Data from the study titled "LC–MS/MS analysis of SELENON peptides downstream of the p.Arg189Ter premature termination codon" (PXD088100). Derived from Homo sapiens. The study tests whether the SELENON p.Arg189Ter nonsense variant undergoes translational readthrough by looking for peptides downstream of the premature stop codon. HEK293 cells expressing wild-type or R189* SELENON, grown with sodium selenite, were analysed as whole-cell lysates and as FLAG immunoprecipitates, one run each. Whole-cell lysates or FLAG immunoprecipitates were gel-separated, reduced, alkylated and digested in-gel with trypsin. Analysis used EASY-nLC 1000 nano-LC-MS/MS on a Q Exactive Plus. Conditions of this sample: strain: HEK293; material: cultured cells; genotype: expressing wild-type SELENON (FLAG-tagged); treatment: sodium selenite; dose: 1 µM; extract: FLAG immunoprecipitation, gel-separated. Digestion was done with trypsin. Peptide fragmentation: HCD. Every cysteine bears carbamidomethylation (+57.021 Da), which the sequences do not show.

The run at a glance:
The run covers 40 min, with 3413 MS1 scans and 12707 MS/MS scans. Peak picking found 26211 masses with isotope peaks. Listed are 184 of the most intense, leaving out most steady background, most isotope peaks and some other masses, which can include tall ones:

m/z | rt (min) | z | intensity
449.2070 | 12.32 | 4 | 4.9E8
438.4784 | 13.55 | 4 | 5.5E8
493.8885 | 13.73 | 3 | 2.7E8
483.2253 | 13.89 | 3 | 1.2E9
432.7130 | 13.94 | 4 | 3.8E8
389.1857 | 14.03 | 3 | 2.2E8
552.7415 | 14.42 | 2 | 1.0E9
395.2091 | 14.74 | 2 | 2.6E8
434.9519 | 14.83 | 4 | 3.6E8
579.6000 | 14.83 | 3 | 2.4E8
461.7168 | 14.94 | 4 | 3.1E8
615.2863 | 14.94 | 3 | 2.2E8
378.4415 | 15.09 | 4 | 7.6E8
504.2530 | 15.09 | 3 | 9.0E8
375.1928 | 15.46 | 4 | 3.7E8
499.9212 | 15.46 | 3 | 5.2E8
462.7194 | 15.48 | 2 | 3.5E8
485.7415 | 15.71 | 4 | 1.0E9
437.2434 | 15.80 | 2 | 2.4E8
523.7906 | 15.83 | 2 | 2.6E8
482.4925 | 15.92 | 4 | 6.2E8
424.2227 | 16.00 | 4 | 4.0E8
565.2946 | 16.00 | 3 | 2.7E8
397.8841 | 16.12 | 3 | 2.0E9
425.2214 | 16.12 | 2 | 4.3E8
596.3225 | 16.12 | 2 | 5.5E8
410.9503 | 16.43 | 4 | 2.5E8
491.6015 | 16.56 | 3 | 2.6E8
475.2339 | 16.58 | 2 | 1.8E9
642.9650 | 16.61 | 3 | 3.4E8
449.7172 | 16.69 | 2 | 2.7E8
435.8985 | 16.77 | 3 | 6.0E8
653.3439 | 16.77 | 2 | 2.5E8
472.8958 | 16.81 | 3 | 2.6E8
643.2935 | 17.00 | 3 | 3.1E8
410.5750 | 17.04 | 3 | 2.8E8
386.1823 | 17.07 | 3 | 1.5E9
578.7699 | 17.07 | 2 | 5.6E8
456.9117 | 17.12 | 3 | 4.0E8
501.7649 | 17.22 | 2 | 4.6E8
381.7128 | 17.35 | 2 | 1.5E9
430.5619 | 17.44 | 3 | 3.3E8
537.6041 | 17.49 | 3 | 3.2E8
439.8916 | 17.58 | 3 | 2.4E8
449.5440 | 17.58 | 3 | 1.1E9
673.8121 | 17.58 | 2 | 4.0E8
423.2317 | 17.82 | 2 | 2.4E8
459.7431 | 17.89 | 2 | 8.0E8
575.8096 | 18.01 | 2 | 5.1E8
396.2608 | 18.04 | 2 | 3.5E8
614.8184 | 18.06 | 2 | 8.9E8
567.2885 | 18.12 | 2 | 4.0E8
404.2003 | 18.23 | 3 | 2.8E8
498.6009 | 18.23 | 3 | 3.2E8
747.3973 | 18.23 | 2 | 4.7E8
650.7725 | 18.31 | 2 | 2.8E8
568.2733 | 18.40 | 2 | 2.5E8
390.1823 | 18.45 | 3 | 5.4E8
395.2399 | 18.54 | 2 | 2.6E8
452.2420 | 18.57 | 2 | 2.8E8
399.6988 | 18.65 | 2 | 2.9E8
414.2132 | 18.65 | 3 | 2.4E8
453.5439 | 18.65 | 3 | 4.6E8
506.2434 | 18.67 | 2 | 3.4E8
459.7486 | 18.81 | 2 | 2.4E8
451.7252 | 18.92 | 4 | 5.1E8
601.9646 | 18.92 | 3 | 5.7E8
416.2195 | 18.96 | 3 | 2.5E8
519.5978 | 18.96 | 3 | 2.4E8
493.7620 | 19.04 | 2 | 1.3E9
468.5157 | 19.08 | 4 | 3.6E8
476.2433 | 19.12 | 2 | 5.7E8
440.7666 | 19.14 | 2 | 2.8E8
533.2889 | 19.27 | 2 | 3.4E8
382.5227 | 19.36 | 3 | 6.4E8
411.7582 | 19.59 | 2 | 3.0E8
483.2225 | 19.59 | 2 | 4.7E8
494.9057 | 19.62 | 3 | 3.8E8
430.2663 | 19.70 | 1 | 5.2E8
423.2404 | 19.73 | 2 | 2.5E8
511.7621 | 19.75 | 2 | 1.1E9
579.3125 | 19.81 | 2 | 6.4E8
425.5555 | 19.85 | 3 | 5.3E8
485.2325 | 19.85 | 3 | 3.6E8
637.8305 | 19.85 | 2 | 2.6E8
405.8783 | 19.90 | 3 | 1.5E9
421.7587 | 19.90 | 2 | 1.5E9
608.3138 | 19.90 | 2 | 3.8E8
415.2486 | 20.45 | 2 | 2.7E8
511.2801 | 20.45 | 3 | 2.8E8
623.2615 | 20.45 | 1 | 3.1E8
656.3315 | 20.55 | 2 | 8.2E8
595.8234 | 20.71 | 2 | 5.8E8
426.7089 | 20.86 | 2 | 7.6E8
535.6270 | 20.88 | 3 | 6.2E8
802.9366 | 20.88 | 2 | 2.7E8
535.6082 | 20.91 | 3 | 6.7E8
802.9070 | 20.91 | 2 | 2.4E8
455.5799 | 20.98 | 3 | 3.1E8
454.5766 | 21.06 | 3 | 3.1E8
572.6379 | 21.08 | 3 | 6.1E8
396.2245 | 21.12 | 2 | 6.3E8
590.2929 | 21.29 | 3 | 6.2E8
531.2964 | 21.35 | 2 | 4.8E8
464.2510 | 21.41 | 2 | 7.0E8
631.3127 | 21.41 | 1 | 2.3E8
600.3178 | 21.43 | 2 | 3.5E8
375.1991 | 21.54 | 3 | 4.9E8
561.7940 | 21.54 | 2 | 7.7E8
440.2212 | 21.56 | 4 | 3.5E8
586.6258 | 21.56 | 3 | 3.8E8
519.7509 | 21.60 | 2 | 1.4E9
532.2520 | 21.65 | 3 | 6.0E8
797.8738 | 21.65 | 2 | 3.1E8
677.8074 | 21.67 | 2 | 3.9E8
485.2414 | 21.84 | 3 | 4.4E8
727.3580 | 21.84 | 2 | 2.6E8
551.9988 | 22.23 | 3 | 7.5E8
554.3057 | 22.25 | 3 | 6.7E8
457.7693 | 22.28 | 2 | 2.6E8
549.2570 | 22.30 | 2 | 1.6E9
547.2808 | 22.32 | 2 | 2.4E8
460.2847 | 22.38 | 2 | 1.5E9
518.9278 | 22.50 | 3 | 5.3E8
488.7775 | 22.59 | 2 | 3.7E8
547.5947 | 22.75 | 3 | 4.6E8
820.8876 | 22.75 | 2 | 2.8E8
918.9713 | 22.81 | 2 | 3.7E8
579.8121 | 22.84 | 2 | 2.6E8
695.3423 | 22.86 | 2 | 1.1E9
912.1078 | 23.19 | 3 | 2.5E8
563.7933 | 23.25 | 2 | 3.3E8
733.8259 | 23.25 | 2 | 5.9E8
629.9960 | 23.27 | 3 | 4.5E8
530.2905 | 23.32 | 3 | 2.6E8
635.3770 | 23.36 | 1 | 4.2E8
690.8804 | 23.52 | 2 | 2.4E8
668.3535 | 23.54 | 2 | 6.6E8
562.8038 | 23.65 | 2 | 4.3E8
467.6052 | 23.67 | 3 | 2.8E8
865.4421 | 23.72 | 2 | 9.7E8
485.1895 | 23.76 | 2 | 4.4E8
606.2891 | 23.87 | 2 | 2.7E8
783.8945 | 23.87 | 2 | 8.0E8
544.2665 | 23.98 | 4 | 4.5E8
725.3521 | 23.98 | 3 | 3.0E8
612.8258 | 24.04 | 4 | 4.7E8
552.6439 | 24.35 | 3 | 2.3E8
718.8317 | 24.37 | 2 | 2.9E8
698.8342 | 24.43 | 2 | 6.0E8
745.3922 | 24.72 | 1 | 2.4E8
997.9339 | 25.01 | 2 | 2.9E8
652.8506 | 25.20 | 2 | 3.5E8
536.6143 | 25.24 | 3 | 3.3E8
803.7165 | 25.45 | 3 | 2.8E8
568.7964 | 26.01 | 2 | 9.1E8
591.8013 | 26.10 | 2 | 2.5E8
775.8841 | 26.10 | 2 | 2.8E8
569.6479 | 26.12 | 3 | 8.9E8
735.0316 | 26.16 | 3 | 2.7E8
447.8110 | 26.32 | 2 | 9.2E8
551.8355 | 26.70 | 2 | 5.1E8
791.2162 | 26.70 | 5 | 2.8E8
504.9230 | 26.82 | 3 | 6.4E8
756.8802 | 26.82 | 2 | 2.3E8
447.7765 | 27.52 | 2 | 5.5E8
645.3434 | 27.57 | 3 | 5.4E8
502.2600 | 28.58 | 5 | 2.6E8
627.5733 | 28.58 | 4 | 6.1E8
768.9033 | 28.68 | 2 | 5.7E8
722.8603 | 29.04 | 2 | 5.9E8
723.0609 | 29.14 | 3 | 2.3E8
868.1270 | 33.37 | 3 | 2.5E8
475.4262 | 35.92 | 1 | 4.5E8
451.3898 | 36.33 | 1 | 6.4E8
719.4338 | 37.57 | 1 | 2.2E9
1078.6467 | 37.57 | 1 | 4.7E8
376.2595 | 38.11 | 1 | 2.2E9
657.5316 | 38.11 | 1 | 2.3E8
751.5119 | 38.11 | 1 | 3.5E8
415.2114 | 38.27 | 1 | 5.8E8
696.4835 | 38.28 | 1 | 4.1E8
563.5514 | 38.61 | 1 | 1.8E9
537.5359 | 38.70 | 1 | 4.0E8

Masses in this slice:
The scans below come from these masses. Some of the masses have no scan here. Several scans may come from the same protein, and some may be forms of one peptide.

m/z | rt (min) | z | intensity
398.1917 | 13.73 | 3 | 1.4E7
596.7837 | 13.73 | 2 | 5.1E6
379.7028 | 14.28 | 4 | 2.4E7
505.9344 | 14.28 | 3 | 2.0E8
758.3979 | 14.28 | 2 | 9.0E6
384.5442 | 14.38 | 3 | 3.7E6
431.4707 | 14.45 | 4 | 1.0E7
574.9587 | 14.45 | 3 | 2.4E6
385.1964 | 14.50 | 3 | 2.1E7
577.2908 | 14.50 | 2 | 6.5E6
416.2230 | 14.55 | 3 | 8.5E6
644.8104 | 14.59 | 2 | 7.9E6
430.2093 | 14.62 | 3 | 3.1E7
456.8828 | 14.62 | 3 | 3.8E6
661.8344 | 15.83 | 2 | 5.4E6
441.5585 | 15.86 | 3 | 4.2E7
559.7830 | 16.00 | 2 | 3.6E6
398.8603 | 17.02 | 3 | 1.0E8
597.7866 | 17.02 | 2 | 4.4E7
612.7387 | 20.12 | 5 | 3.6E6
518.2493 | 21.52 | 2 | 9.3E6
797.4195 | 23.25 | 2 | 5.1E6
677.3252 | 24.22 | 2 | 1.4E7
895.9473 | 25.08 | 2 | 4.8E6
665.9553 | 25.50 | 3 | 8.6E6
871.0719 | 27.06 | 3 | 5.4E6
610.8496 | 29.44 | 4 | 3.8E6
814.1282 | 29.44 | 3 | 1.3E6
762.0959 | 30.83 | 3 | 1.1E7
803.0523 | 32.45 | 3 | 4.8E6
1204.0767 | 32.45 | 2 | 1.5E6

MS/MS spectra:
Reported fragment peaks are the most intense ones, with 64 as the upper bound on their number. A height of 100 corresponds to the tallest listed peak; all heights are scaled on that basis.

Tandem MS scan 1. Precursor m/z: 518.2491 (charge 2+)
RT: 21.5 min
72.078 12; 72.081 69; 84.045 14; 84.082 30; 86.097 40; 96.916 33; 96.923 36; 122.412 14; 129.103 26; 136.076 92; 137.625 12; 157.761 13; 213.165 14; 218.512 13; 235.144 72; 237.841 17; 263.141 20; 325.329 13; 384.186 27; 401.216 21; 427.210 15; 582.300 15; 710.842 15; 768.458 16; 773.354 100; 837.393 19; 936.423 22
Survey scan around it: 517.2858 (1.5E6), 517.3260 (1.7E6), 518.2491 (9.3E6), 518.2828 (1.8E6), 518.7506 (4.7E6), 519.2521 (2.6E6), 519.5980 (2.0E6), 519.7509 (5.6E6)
Top candidate: VYGWEPER
Chance of being right: 0.90
What each peak is: {"y3": 401.216, "y6": 773.354, "y7": 936.423, "b2": 263.141, "y3-NH3": 384.186, "a2": 235.144, "immonium V": 72.081, "immonium E-H2O": 84.045, "immonium Y": 136.076}

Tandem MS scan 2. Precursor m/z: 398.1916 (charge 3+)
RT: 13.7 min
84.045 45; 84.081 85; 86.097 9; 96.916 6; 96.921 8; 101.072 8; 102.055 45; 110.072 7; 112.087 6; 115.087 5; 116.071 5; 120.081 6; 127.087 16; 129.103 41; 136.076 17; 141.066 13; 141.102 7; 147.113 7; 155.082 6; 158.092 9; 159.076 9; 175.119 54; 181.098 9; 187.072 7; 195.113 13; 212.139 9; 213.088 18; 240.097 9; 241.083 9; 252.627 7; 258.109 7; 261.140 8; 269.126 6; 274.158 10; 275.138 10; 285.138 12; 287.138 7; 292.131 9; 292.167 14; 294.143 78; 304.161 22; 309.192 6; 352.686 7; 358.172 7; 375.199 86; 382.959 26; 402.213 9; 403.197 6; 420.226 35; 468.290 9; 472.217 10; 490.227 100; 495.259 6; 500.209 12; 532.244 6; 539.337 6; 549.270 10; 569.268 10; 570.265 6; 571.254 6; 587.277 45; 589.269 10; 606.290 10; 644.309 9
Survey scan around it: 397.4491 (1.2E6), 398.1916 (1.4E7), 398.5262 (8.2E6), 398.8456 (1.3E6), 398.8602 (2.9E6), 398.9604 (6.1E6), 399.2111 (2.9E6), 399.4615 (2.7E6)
Top candidate: KYQEGPDAER
Chance of being right: 0.99
What each peak is: {"y1": 175.119, "y2": 304.161, "y3": 375.199, "y4": 490.227, "y5": 587.277, "y5++": 294.143, "b2": 292.167, "b3": 420.226, "b4": 549.270, "b4++": 275.138, "b5": 606.290, "y1-NH3": 158.092, "y2-NH3": 287.138, "y3-NH3": 358.172, "y4-H2O": 472.217, "y5-H2O": 569.268, "y5-H2O++": 285.138, "b2-H2O": 274.158, "b3-H2O": 402.213, "b3-NH3": 403.197, "b4-NH3": 532.244, "b5-NH3": 589.269, "internal-GP-CO": 127.087, "internal-GP": 155.082, "internal-EG-CO": 159.076, "internal-EG": 187.072, "internal-PD": 213.088, "internal-QE-H2O": 240.097, "internal-QE": 258.109, "internal-YQ": 292.131, "immonium E-H2O": 84.045, "immonium K-NH3": 84.081, "immonium Q": 101.072, "immonium E": 102.055, "immonium R-NH3": 112.087, "immonium Y": 136.076}

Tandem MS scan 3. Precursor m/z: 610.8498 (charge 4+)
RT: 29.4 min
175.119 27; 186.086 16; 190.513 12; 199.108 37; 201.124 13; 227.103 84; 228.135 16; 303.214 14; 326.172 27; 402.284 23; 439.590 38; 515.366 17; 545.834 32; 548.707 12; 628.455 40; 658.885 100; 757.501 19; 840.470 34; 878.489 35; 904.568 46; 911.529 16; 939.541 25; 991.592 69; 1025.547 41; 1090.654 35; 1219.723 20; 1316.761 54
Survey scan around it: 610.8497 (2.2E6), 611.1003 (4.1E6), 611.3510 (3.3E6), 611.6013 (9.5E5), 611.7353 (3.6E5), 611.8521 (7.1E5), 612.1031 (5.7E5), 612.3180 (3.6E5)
Top candidate: NATGPRPALFVPEVSFELLVKR
Chance of being right: 0.99
What each peak is: {"y1": 175.119, "y2": 303.214, "y3": 402.284, "y4": 515.366, "y5": 628.455, "y6": 757.501, "y7": 904.568, "y8": 991.592, "y9": 1090.654, "y9++": 545.834, "y10": 1219.723, "y11": 1316.761, "y11++": 658.885, "y11+++": 439.590, "b2": 186.086, "b9": 878.489, "b10": 1025.547, "internal-PE-CO": 199.108, "internal-PE": 227.103, "internal-VPE": 326.172}

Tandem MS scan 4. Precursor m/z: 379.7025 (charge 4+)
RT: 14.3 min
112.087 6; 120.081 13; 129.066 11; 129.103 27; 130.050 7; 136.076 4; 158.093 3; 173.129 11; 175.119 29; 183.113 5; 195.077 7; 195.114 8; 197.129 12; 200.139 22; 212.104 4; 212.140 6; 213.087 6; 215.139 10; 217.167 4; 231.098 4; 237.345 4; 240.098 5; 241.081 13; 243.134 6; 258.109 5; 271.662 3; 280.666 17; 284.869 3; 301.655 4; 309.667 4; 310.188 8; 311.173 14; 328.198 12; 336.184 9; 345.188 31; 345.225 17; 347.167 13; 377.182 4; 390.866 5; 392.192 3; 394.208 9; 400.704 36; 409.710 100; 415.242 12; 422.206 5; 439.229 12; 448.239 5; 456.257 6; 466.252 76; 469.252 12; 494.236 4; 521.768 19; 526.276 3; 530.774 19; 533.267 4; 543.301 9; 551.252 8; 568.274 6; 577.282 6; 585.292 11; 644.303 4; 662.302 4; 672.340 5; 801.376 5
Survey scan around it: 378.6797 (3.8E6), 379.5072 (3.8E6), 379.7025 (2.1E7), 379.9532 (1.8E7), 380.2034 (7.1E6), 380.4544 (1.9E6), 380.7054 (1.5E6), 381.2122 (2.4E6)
Top candidate: KAQQELEEQTRR
Chance of being right: 0.99
What each peak is: {"y1": 175.119, "y4++": 280.666, "y5++": 345.188, "y6++": 409.710, "y7++": 466.252, "y7+++": 311.173, "y8++": 530.774, "b2": 200.139, "b3": 328.198, "b4": 456.257, "y1-NH3": 158.093, "y3-NH3": 415.242, "y4-NH3": 543.301, "y4-H2O++": 271.662, "y5-NH3": 672.340, "y5-H2O++": 336.184, "y6-H2O++": 400.704, "y8-H2O++": 521.768, "b2-NH3": 183.113, "b3-H2O": 310.188, "b4-NH3": 439.229, "b5-NH3": 568.274, "internal-EL-CO": 215.139, "internal-QE-H2O": 240.098, "internal-EL": 243.134, "internal-QE": 258.109, "immonium R-NH3": 112.087}

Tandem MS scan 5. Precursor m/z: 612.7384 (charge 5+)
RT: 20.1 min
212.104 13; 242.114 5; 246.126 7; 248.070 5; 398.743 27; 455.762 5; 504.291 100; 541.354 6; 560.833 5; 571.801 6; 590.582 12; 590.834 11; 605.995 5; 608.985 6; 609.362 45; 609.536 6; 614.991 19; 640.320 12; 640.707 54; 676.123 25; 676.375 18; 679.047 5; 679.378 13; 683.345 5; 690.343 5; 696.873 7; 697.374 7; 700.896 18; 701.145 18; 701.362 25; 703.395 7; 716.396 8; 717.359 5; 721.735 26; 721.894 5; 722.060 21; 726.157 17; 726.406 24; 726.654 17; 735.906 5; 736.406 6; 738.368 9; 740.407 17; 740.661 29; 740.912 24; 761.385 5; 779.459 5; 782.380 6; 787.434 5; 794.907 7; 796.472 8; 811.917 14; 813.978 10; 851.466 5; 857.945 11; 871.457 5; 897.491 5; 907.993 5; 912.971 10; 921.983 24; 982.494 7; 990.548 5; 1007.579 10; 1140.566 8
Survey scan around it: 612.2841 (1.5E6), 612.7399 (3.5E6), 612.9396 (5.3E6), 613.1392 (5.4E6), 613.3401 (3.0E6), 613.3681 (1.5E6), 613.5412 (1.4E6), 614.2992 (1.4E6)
Top candidate: TGTVARDPVQDHRPLAQPLPNPSAPLRR
Chance of being right: 0.90
What each peak is: {"y4": 541.354, "y7": 796.472, "y7++": 398.743, "y8++": 455.762, "y9": 1007.579, "y9++": 504.291, "y10++": 560.833, "y11++": 609.362, "y15++": 813.978, "y17+++": 640.707, "y18+++": 679.047, "y19+++": 721.735, "b7": 701.362, "b9": 897.491, "b11": 1140.566, "b13++": 717.359, "b16++": 857.945, "b17++": 921.983, "b17+++": 614.991, "y7-NH3": 779.459, "y9-NH3": 990.548, "b3-H2O": 242.114, "b7-H2O": 683.345, "b17-H2O++": 912.971, "internal-PN": 212.104}

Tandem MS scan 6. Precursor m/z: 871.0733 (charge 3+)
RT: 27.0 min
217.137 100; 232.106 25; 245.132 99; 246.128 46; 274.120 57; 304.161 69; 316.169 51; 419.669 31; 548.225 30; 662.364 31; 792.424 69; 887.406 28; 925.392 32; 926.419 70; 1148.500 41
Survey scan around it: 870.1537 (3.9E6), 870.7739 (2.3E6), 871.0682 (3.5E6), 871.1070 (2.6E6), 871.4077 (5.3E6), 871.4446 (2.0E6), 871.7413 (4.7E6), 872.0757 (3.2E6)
Top candidate: LMAAMEIFTAQQQEDIKDEDER
Chance of being right: 0.90
What each peak is: {"y2": 304.161, "y4": 548.225, "y9": 1148.500, "y15++": 926.419, "b2": 245.132, "b3": 316.169, "y7-NH3": 887.406, "a2": 217.137, "internal-MAA": 274.120}

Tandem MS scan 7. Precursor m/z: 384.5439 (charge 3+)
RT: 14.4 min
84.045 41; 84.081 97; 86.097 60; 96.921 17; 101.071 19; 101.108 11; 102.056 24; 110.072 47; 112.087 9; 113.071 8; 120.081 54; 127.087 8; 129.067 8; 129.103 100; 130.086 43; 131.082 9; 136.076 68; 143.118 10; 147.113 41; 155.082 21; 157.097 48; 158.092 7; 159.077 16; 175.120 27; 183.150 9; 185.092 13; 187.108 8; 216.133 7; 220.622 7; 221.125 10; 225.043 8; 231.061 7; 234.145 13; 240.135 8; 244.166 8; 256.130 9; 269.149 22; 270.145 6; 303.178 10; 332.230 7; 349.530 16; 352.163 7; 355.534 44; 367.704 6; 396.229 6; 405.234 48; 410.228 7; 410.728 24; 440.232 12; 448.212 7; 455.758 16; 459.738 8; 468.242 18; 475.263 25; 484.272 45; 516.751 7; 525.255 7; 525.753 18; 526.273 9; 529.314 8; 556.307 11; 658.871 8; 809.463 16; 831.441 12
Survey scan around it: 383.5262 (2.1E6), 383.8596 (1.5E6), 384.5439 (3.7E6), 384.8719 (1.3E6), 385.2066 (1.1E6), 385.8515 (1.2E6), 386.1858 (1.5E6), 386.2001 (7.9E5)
Top candidate: SPGTPRPPGASK
Chance of being right: 0.99
What each peak is: {"y1": 147.113, "y2": 234.145, "y6": 556.307, "y8": 809.463, "y8++": 405.234, "y9++": 455.758, "y10++": 484.272, "y11+++": 355.534, "b2": 185.092, "b10++": 459.738, "y1-H2O": 129.103, "y1-NH3": 130.086, "y2-H2O": 216.133, "y5-H2O++": 221.125, "y6-NH3++": 270.145, "y8-H2O++": 396.229, "y10-H2O++": 475.263, "a2": 157.097, "internal-PGT": 256.130, "immonium K-NH3": 84.081, "immonium K": 101.108, "immonium R-NH3": 112.087}

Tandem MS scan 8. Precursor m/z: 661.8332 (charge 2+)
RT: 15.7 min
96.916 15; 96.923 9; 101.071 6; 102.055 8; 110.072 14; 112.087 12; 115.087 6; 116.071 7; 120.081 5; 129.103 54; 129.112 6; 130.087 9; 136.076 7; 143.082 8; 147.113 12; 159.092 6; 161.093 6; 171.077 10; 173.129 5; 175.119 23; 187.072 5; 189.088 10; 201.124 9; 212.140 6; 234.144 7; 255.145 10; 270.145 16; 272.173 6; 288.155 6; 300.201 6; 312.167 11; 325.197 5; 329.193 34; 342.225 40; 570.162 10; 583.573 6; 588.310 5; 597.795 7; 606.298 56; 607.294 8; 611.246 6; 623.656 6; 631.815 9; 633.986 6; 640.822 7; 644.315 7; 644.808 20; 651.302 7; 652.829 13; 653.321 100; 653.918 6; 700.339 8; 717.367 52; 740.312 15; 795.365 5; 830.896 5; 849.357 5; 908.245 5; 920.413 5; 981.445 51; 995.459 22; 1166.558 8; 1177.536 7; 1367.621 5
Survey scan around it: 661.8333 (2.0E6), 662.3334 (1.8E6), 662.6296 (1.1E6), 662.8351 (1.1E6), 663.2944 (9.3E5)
Top candidate: KGRPYDYNGPR
Chance of being right: 0.99
What each peak is: {"y1": 175.119, "y2": 272.173, "y3": 329.193, "y5": 606.298, "y8": 981.445, "y10++": 597.795, "b3": 342.225, "b6": 717.367, "y2-NH3": 255.145, "y3-NH3": 312.167, "y10-NH3": 1177.536, "b3-NH3": 325.197, "b6-NH3": 700.339, "prec-H2O++": 652.829, "prec-NH3++": 653.321, "immonium R-NH3": 112.087, "immonium Y": 136.076}

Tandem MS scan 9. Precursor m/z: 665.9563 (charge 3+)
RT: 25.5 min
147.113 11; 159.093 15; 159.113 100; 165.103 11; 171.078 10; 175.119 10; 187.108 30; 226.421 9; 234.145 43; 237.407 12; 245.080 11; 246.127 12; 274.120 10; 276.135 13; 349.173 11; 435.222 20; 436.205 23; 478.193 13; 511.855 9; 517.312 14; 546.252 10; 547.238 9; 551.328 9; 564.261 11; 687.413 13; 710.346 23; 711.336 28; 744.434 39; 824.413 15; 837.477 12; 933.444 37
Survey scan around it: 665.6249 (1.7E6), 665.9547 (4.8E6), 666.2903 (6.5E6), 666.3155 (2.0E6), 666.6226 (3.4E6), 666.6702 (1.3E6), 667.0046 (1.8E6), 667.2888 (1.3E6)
Top candidate: no reliable match

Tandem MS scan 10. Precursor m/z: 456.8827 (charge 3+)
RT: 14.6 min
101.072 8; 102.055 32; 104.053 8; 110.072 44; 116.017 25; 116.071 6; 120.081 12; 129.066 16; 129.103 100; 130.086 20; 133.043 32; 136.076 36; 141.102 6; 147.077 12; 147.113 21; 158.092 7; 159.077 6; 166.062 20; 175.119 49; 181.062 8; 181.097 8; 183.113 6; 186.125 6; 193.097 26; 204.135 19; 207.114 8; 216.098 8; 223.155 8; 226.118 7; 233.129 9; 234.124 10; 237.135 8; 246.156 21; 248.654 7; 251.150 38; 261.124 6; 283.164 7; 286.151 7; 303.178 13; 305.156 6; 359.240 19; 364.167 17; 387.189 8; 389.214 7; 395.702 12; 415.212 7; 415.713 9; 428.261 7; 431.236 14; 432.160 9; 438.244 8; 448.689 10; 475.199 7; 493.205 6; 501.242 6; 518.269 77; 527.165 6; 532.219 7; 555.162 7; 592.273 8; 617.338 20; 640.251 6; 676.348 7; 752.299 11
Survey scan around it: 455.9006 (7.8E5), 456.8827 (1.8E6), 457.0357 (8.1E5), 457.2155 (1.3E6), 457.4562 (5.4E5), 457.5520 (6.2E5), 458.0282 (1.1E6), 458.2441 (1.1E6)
Top candidate: GYKDAGCVSQQR
Chance of being right: 0.99
What each peak is: {"y1": 175.119, "y2": 303.178, "y3": 431.236, "y4": 518.269, "y5": 617.338, "b6": 592.273, "b7": 752.299, "y1-NH3": 158.092, "y2-NH3": 286.151, "y4-NH3": 501.242, "a2": 193.097, "internal-CVSQ": 475.199, "immonium Q": 101.072, "immonium C(cam)": 133.043, "immonium Y": 136.076}

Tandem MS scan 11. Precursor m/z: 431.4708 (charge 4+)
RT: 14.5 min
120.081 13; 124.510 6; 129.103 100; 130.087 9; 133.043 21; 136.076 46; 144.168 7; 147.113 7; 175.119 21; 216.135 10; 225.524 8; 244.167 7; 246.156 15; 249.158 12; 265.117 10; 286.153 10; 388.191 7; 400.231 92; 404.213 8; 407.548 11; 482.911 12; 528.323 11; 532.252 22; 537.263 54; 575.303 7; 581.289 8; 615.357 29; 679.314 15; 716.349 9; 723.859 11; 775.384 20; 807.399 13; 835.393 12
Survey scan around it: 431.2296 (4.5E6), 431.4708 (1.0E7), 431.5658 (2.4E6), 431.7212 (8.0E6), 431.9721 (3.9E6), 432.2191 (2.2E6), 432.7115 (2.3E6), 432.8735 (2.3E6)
Top candidate: IYERPSTTCSKPQR
Chance of being right: 0.99
What each peak is: {"y1": 175.119, "y3": 400.231, "y4": 528.323, "y5": 615.357, "y6": 775.384, "y10++": 581.289, "y12++": 723.859, "y12+++": 482.911, "y13+++": 537.263, "y2-NH3": 286.153, "a2": 249.158, "internal-SK": 216.135, "immonium C(cam)": 133.043, "immonium Y": 136.076}

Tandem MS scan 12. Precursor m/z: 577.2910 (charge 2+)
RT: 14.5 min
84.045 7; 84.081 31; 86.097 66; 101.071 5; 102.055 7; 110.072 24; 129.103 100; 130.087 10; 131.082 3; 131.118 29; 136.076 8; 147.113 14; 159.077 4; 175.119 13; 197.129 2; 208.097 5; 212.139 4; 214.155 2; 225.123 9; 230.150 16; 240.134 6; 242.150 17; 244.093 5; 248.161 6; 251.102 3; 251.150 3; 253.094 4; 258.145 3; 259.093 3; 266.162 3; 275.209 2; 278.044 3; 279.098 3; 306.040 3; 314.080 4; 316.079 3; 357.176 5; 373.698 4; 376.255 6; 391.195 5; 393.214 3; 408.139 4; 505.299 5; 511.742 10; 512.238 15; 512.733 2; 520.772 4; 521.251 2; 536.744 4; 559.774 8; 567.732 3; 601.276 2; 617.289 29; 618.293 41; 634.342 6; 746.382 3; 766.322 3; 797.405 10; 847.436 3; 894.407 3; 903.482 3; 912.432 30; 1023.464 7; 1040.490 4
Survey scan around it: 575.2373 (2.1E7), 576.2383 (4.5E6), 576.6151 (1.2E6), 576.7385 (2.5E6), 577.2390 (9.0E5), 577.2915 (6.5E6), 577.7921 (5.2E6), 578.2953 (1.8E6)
Top candidate: LQDYEEKTK
Chance of being right: 0.99
What each peak is: {"y1": 147.113, "y2": 248.161, "y3": 376.255, "y4": 505.299, "y5": 634.342, "y6": 797.405, "y7": 912.432, "y8": 1040.490, "b2": 242.150, "b3": 357.176, "y1-H2O": 129.103, "y1-NH3": 130.087, "y2-H2O": 230.150, "y8-NH3": 1023.464, "y8-H2O++": 511.742, "y8-NH3++": 512.238, "b2-NH3": 225.123, "a2": 214.155, "internal-DYE": 408.139, "immonium E-H2O": 84.045, "immonium K-NH3": 84.081, "immonium L/I": 86.097, "immonium Q": 101.071, "immonium E": 102.055, "immonium Y": 136.076}

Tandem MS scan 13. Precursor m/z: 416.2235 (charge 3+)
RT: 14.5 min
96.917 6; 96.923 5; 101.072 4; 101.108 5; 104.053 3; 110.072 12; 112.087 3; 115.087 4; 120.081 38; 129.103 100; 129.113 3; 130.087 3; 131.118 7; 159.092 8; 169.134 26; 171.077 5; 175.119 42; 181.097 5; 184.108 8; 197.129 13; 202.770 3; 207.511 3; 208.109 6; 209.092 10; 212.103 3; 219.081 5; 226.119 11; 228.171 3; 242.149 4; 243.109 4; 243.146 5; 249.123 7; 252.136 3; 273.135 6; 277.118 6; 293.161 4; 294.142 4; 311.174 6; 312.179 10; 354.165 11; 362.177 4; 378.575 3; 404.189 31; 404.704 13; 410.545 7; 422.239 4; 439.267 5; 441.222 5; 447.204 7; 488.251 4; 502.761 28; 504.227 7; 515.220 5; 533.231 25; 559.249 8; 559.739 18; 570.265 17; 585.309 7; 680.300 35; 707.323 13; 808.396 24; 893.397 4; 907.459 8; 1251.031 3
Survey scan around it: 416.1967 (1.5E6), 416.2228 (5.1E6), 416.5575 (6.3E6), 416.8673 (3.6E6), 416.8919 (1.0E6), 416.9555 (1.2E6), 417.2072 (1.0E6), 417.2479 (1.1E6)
Top candidate: KNPVKFEGGDR
Chance of being right: 0.99
What each peak is: {"y1": 175.119, "y4": 404.189, "y5": 533.231, "y6": 680.300, "y7": 808.396, "y7++": 404.704, "y8": 907.459, "y9++": 502.761, "b2": 243.146, "b4": 439.267, "b7++": 422.239, "y5-H2O": 515.220, "b2-NH3": 226.119, "a1": 101.108, "prec-NH3+++": 410.545, "internal-PV-CO": 169.134, "internal-NP-CO": 184.108, "internal-PV": 197.129, "internal-NP": 212.103, "internal-VK": 228.171, "internal-FE-CO": 249.123, "internal-FE": 277.118, "internal-NPV": 311.174, "immonium R-NH3": 112.087, "immonium F": 120.081, "immonium R": 129.113}
Apparently also in the isolation window: IQNWHEEHR, 3+, precursor 416.87. Ions: b2 242.149, y2 312.179, y3 441.222, y4 570.265, y5 707.323, y6 893.397

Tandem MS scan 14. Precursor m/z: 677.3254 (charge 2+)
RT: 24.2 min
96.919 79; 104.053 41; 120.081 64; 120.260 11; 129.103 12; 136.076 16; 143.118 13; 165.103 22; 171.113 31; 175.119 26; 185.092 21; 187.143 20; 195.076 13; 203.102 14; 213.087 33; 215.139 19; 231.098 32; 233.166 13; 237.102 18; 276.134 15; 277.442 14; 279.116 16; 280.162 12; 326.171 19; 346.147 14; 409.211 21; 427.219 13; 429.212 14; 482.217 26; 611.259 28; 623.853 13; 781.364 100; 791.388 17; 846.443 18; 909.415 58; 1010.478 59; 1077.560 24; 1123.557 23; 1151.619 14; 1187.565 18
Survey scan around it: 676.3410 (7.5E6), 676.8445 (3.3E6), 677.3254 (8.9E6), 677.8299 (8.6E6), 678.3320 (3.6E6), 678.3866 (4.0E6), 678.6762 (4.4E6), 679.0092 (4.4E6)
Top candidate: ETLTQGLEFCR
Chance of being right: 0.99
What each peak is: {"y1": 175.119, "y3": 482.217, "y4": 611.259, "y6": 781.364, "y7": 909.415, "y8": 1010.478, "y9": 1123.557, "b2": 231.098, "b2-H2O": 213.087, "b3-H2O": 326.171, "b4-H2O": 427.219, "a2": 203.102, "internal-GL-CO": 143.118, "internal-GL": 171.113, "internal-TL-CO": 187.143, "internal-TL": 215.139, "immonium F": 120.081}

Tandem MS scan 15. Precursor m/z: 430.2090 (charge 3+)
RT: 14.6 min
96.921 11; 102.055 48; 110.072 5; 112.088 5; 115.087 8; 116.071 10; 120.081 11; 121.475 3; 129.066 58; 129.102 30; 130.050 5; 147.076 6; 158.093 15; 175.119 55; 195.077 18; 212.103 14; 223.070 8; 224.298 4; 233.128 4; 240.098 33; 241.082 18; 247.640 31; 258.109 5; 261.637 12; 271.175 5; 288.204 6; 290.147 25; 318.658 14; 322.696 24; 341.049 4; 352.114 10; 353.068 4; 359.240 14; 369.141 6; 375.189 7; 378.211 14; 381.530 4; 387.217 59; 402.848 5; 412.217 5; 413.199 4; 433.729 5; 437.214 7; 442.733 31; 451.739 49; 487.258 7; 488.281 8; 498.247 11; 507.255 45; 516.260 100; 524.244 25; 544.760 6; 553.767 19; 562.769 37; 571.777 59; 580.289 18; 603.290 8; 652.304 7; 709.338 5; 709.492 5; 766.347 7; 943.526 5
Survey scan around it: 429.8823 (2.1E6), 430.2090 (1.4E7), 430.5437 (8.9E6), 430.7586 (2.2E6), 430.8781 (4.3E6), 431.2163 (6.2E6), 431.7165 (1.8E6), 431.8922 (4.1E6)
Top candidate: EQEEEREAIR
Chance of being right: 0.99
What each peak is: {"y1": 175.119, "y2": 288.204, "y3": 359.240, "y4": 488.281, "y5++": 322.696, "y6++": 387.217, "y7++": 451.739, "y8++": 516.260, "y9++": 580.289, "b2": 258.109, "y1-NH3": 158.093, "y2-NH3": 271.175, "y6-H2O++": 378.211, "y7-H2O++": 442.733, "y8-H2O++": 507.255, "y9-NH3++": 571.777, "b2-H2O": 240.098, "b2-NH3": 241.082, "b3-H2O": 369.141, "a1": 102.055, "immonium R-NH3": 112.088}

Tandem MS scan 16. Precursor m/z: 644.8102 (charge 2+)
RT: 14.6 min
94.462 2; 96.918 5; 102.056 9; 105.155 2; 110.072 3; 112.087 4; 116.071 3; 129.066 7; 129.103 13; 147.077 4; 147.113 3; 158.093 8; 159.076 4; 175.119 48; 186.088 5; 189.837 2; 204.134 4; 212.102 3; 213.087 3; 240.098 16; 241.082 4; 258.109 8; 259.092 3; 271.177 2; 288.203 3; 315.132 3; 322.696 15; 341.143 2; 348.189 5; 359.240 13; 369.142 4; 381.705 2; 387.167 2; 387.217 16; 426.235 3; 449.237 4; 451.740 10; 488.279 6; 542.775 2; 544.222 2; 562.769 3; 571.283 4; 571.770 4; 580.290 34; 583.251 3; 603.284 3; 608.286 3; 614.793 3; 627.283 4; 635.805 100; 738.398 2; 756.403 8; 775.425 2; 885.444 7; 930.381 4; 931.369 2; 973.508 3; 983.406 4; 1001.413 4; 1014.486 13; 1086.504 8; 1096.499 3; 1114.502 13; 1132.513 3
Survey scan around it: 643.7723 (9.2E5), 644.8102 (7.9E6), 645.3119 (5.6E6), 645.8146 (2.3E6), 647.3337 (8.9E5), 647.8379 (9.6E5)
Same neutral mass as scan 15, at another charge and at about the same time. The peaks in common include that scan's y1, y2, y3, y4, y5++, y6++, y7++ and y9++.
Top candidate: EQEEEREAIR
Chance of being right: 0.99
What each peak is: {"y1": 175.119, "y2": 288.203, "y3": 359.240, "y4": 488.279, "y5++": 322.696, "y6++": 387.217, "y7++": 451.740, "y9++": 580.290, "b2": 258.109, "b7": 930.381, "b8": 1001.413, "b9": 1114.502, "y1-NH3": 158.093, "y2-NH3": 271.177, "y6-NH3": 756.403, "y7-NH3": 885.444, "y8-NH3": 1014.486, "y9-H2O++": 571.283, "y9-NH3++": 571.770, "b2-H2O": 240.098, "b2-NH3": 241.082, "b3-H2O": 369.142, "b8-H2O": 983.406, "b9-H2O": 1096.499, "a1": 102.056, "a9": 1086.504, "prec-H2O++": 635.805, "internal-EE": 259.092, "immonium R-NH3": 112.087}

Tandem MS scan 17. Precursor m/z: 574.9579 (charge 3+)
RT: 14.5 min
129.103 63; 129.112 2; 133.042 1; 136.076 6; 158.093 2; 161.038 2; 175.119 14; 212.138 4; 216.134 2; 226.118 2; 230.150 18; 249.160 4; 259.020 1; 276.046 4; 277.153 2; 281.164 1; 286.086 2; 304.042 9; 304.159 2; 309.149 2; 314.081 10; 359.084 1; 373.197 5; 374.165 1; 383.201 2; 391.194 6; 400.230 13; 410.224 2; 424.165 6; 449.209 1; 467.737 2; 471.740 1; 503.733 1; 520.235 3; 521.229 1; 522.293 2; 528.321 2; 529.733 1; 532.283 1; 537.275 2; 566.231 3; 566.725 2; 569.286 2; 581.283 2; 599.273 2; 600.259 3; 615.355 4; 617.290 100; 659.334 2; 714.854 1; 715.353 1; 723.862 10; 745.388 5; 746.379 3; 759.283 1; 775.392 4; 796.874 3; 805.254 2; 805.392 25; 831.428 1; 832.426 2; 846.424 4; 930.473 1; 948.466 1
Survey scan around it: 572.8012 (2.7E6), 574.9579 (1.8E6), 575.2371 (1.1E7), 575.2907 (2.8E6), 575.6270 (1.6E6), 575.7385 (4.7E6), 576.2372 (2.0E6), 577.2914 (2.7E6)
The same neutral mass as scan 11, at another charge and at about the same time. The peaks in common include that scan's y1, y3, y4, y5, y6, y10++ and y12++.
Top candidate: IYERPSTTCSKPQR
Chance of being right: 0.99
What each peak is: {"y1": 175.119, "y3": 400.230, "y4": 528.321, "y5": 615.355, "y6": 775.392, "y10++": 581.283, "y11++": 659.334, "y12++": 723.862, "y13++": 805.392, "b2": 277.153, "b6": 746.379, "b8": 948.466, "y1-NH3": 158.093, "y3-NH3": 383.201, "y12-H2O++": 714.854, "y12-NH3++": 715.353, "y13-NH3++": 796.874, "b8-H2O": 930.473, "a2": 249.160, "prec-NH3+++": 569.286, "internal-YER": 449.209, "immonium R": 129.112, "immonium C(cam)": 133.042, "immonium Y": 136.076}

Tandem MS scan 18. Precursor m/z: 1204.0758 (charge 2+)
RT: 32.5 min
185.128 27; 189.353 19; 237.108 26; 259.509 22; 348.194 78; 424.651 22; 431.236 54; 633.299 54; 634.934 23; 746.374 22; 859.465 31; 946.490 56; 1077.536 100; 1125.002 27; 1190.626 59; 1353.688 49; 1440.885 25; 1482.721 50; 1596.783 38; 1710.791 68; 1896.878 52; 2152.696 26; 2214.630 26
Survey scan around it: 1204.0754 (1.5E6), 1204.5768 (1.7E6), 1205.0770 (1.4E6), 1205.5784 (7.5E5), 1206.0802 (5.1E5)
Top candidate: ALYYWNNEYIMSLISDNAAR
Chance of being right: 0.99
What each peak is: {"y4": 431.236, "y6": 633.299, "y7": 746.374, "y8": 859.465, "y9": 946.490, "y10": 1077.536, "y11": 1190.626, "y12": 1353.688, "y13": 1482.721, "y14": 1596.783, "y15": 1710.791, "y16": 1896.878, "b2": 185.128, "b3": 348.194}

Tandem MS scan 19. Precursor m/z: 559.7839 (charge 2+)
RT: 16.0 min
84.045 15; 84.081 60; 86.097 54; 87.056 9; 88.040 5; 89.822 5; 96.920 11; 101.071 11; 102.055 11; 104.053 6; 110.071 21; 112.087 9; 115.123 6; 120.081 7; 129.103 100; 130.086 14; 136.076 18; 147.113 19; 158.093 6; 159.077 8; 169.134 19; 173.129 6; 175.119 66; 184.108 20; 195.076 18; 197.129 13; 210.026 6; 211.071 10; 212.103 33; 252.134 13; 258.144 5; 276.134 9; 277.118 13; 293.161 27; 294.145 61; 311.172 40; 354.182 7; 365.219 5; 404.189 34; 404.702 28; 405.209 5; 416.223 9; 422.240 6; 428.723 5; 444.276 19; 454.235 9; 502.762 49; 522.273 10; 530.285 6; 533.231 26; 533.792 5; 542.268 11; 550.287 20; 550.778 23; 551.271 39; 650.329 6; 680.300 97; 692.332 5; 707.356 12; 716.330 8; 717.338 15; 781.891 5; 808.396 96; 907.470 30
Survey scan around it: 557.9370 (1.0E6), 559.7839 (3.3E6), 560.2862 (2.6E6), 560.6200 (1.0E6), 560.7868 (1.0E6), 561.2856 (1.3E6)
Against scan 13, this peptide measures about 128.10 Da lighter. Shared peaks include scan 13's y1, y4, y5, y6, y7, y7++, y8 and y9++. Shifted by that mass: that scan's b4 to 311.172 (b3 here).
Top candidate: NPVKFEGGDR
Chance of being right: 0.99
What each peak is: {"y1": 175.119, "y4": 404.189, "y5": 533.231, "y6": 680.300, "y7": 808.396, "y7++": 404.702, "y8": 907.470, "y8++": 454.235, "y9++": 502.762, "b2": 212.103, "b3": 311.172, "y1-NH3": 158.093, "b2-NH3": 195.076, "b3-H2O": 293.161, "b3-NH3": 294.145, "b4-NH3": 422.240, "a1": 87.056, "a2": 184.108, "prec-H2O++": 550.778, "prec-NH3++": 551.271, "internal-PV-CO": 169.134, "internal-PV": 197.129, "internal-FE": 277.118, "immonium E-H2O": 84.045, "immonium K-NH3": 84.081, "immonium D": 88.040, "immonium E": 102.055, "immonium R-NH3": 112.087, "immonium F": 120.081}

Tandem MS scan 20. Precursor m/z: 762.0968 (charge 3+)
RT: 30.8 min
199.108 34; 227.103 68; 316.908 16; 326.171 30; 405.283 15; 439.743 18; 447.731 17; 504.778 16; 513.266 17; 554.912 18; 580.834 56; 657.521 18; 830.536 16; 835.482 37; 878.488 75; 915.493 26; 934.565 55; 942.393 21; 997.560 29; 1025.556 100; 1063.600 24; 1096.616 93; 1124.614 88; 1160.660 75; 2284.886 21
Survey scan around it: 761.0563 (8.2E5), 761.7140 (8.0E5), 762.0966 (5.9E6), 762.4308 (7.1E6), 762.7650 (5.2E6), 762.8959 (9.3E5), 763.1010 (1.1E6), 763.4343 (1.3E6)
Against scan 3, the neutral mass is about 156.10 Da lighter. Recurring here: that scan's b9 and b10. Moved by the same mass, divided by the ion's charge: scan 3's y9 to 934.565 (y8 here), y10 to 1063.600 (y9 here), y11 to 1160.660 (y10 here), y11++ to 580.834 (y10++ here).
Top candidate: NATGPRPALFVPEVSFELLVK
Chance of being right: 0.90
What each peak is: {"y8": 934.565, "y9": 1063.600, "y10": 1160.660, "y10++": 580.834, "b9": 878.488, "b9++": 439.743, "b10": 1025.556, "b11": 1124.614, "a10": 997.560, "internal-PE-CO": 199.108, "internal-PE": 227.103, "internal-VPE": 326.171}

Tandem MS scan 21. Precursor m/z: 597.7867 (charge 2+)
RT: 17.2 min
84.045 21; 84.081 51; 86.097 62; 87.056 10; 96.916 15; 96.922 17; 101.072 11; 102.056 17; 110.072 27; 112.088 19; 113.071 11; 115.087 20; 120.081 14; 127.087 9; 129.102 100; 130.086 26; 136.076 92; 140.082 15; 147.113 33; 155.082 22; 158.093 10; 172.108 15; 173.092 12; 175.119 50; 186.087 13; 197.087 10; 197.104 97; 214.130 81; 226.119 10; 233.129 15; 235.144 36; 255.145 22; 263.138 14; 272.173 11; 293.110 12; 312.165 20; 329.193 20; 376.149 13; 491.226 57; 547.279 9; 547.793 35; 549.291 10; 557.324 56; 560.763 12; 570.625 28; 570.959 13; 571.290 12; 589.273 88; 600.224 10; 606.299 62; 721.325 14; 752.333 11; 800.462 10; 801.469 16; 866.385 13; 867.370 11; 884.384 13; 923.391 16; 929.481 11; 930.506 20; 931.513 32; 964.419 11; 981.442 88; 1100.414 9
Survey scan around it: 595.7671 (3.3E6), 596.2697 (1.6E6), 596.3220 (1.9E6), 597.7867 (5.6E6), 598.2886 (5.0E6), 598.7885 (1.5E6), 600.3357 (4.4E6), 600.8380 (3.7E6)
Against scan 8, this peptide measures about 128.09 Da lighter. Shared peaks include scan 8's y1, y2, y3, y5 and y8. Moved by the same mass: scan 8's b3 to 214.130 (b2 here), b6 to 589.273 (b5 here).
Top candidate: GRPYDYNGPR
Chance of being right: 0.99
What each peak is: {"y1": 175.119, "y2": 272.173, "y3": 329.193, "y5": 606.299, "y6": 721.325, "y7": 884.384, "y8": 981.442, "y8++": 491.226, "b2": 214.130, "b5": 589.273, "b6": 752.333, "b7": 866.385, "b8": 923.391, "y1-NH3": 158.093, "y2-NH3": 255.145, "y3-NH3": 312.165, "y7-NH3": 867.370, "y8-NH3": 964.419, "y9-NH3++": 560.763, "b2-NH3": 197.104, "internal-GP-CO": 127.087, "internal-GP": 155.082, "internal-PYD": 376.149, "immonium N": 87.056, "immonium R-NH3": 112.088, "immonium Y": 136.076}

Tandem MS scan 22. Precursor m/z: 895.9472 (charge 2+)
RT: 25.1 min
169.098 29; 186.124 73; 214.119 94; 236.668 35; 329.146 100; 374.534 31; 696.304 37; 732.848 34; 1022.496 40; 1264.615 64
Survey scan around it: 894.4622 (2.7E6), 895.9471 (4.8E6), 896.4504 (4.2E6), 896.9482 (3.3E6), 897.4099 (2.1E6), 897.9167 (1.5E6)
Top candidate: NVDVVLEDTCTVGEIK
Chance of being right: 0.90
What each peak is: {"y9": 1022.496, "y11": 1264.615, "b2": 214.119, "b3": 329.146, "a2": 186.124}

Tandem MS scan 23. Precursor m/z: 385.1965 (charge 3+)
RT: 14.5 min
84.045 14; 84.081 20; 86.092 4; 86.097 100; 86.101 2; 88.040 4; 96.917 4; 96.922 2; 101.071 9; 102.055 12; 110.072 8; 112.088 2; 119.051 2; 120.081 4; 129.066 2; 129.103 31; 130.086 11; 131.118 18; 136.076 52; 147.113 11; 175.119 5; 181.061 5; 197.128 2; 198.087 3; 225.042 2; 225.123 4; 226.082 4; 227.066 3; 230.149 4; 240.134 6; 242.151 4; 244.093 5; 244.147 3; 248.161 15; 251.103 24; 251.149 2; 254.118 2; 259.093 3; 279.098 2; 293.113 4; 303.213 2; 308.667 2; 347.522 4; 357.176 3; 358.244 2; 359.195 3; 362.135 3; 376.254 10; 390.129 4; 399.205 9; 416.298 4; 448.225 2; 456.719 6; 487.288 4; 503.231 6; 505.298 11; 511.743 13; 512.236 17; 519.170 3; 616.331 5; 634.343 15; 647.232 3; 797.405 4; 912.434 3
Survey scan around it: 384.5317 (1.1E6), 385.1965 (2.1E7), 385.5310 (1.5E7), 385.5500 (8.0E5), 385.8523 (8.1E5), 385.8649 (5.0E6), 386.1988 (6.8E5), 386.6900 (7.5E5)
The same neutral mass as scan 12, at another charge and at about the same time. The peaks in common include that scan's b3, y1, y2, y3, y4, y5, y6 and y7.
Top candidate: LQDYEEKTK
Chance of being right: 0.99
What each peak is: {"y1": 147.113, "y2": 248.161, "y3": 376.254, "y4": 505.298, "y5": 634.343, "y6": 797.405, "y6++": 399.205, "y7": 912.434, "y7++": 456.719, "b2": 242.151, "b3": 357.176, "y1-H2O": 129.103, "y1-NH3": 130.086, "y2-H2O": 230.149, "y3-H2O": 358.244, "y4-H2O": 487.288, "y4-H2O++": 244.147, "y5-H2O": 616.331, "y5-H2O++": 308.667, "y8-H2O++": 511.743, "y8-NH3++": 512.236, "b2-NH3": 225.123, "internal-QD": 244.093, "internal-DY-CO": 251.103, "internal-EE": 259.093, "internal-DY": 279.098, "internal-YE": 293.113, "internal-EKT": 359.195, "immonium E-H2O": 84.045, "immonium K-NH3": 84.081, "immonium L/I": 86.097, "immonium D": 88.040, "immonium Q": 101.071, "immonium E": 102.055, "immonium Y": 136.076}

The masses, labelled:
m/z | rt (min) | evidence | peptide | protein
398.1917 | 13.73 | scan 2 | KYQEGPDAER | GPSM1
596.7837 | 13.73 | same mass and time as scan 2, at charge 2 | KYQEGPDAER | GPSM1
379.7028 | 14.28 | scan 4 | KAQQELEEQTRR | MSN
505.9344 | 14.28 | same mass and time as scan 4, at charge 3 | KAQQELEEQTRR | MSN
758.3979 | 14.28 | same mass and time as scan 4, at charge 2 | KAQQELEEQTRR | MSN
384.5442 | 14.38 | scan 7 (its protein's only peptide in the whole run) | SPGTPRPPGASK | CCDC9 (rests on one peptide)
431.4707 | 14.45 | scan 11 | IYERPSTTCSKPQR | KATNB1
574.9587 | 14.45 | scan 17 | IYERPSTTCSKPQR | KATNB1
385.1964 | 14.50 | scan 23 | LQDYEEKTK | EZR
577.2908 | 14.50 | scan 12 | LQDYEEKTK | EZR
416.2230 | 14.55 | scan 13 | KNPVKFEGGDR | PDIA4
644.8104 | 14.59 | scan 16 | EQEEEREAIR | FAF1
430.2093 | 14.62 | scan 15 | EQEEEREAIR | FAF1
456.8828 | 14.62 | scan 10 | GYKDAGCVSQQR | MTO1
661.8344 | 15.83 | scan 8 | KGRPYDYNGPR | PDIA4
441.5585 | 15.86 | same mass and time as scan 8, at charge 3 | KGRPYDYNGPR | PDIA4
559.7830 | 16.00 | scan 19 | NPVKFEGGDR | PDIA4
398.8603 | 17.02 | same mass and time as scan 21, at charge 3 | GRPYDYNGPR | PDIA4
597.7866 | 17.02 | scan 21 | GRPYDYNGPR | PDIA4
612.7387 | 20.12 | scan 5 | TGTVARDPVQDHRPLAQPLPNPSAPLRR | KATNB1
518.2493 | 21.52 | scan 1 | VYGWEPER | KATNB1
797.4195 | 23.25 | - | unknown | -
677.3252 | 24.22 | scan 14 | ETLTQGLEFCR | LSS
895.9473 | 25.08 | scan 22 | NVDVVLEDTCTVGEIK | FAF1
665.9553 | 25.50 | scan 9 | unknown | -
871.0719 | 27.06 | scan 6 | LMAAMEIFTAQQQEDIKDEDER | FAF1
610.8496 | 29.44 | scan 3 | NATGPRPALFVPEVSFELLVKR | DNM1L
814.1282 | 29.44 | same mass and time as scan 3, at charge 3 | NATGPRPALFVPEVSFELLVKR | DNM1L
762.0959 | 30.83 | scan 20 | NATGPRPALFVPEVSFELLVK | DNM1L
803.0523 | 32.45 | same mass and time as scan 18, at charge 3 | ALYYWNNEYIMSLISDNAAR | PPP2R5D
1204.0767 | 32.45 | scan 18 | ALYYWNNEYIMSLISDNAAR | PPP2R5D

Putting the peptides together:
- Scans 1, 5, 11 and 17: 3 peptides of Katanin p80 WD40 repeat-containing subunit B1 (KATNB1, Q9BVA0). These scans cover residues 256-263 and 308-349 of its 655 residues.
- Scans 3 and 20: 2 peptides of Dynamin-1-like protein (DNM1L, O00429). These scans cover residues 398-419 of its 736 residues.
- Scans 6, 15, 16 and 22: 3 peptides of FAS-associated factor 1 (FAF1, Q9UNN5). These scans cover residues 111-126, 480-501 and 545-554 of its 650 residues.
- Scans 8, 13, 19 and 21: 4 peptides of Protein disulfide-isomerase A4 (PDIA4, P13667). These scans cover residues 260-270 and 612-622 of its 645 residues.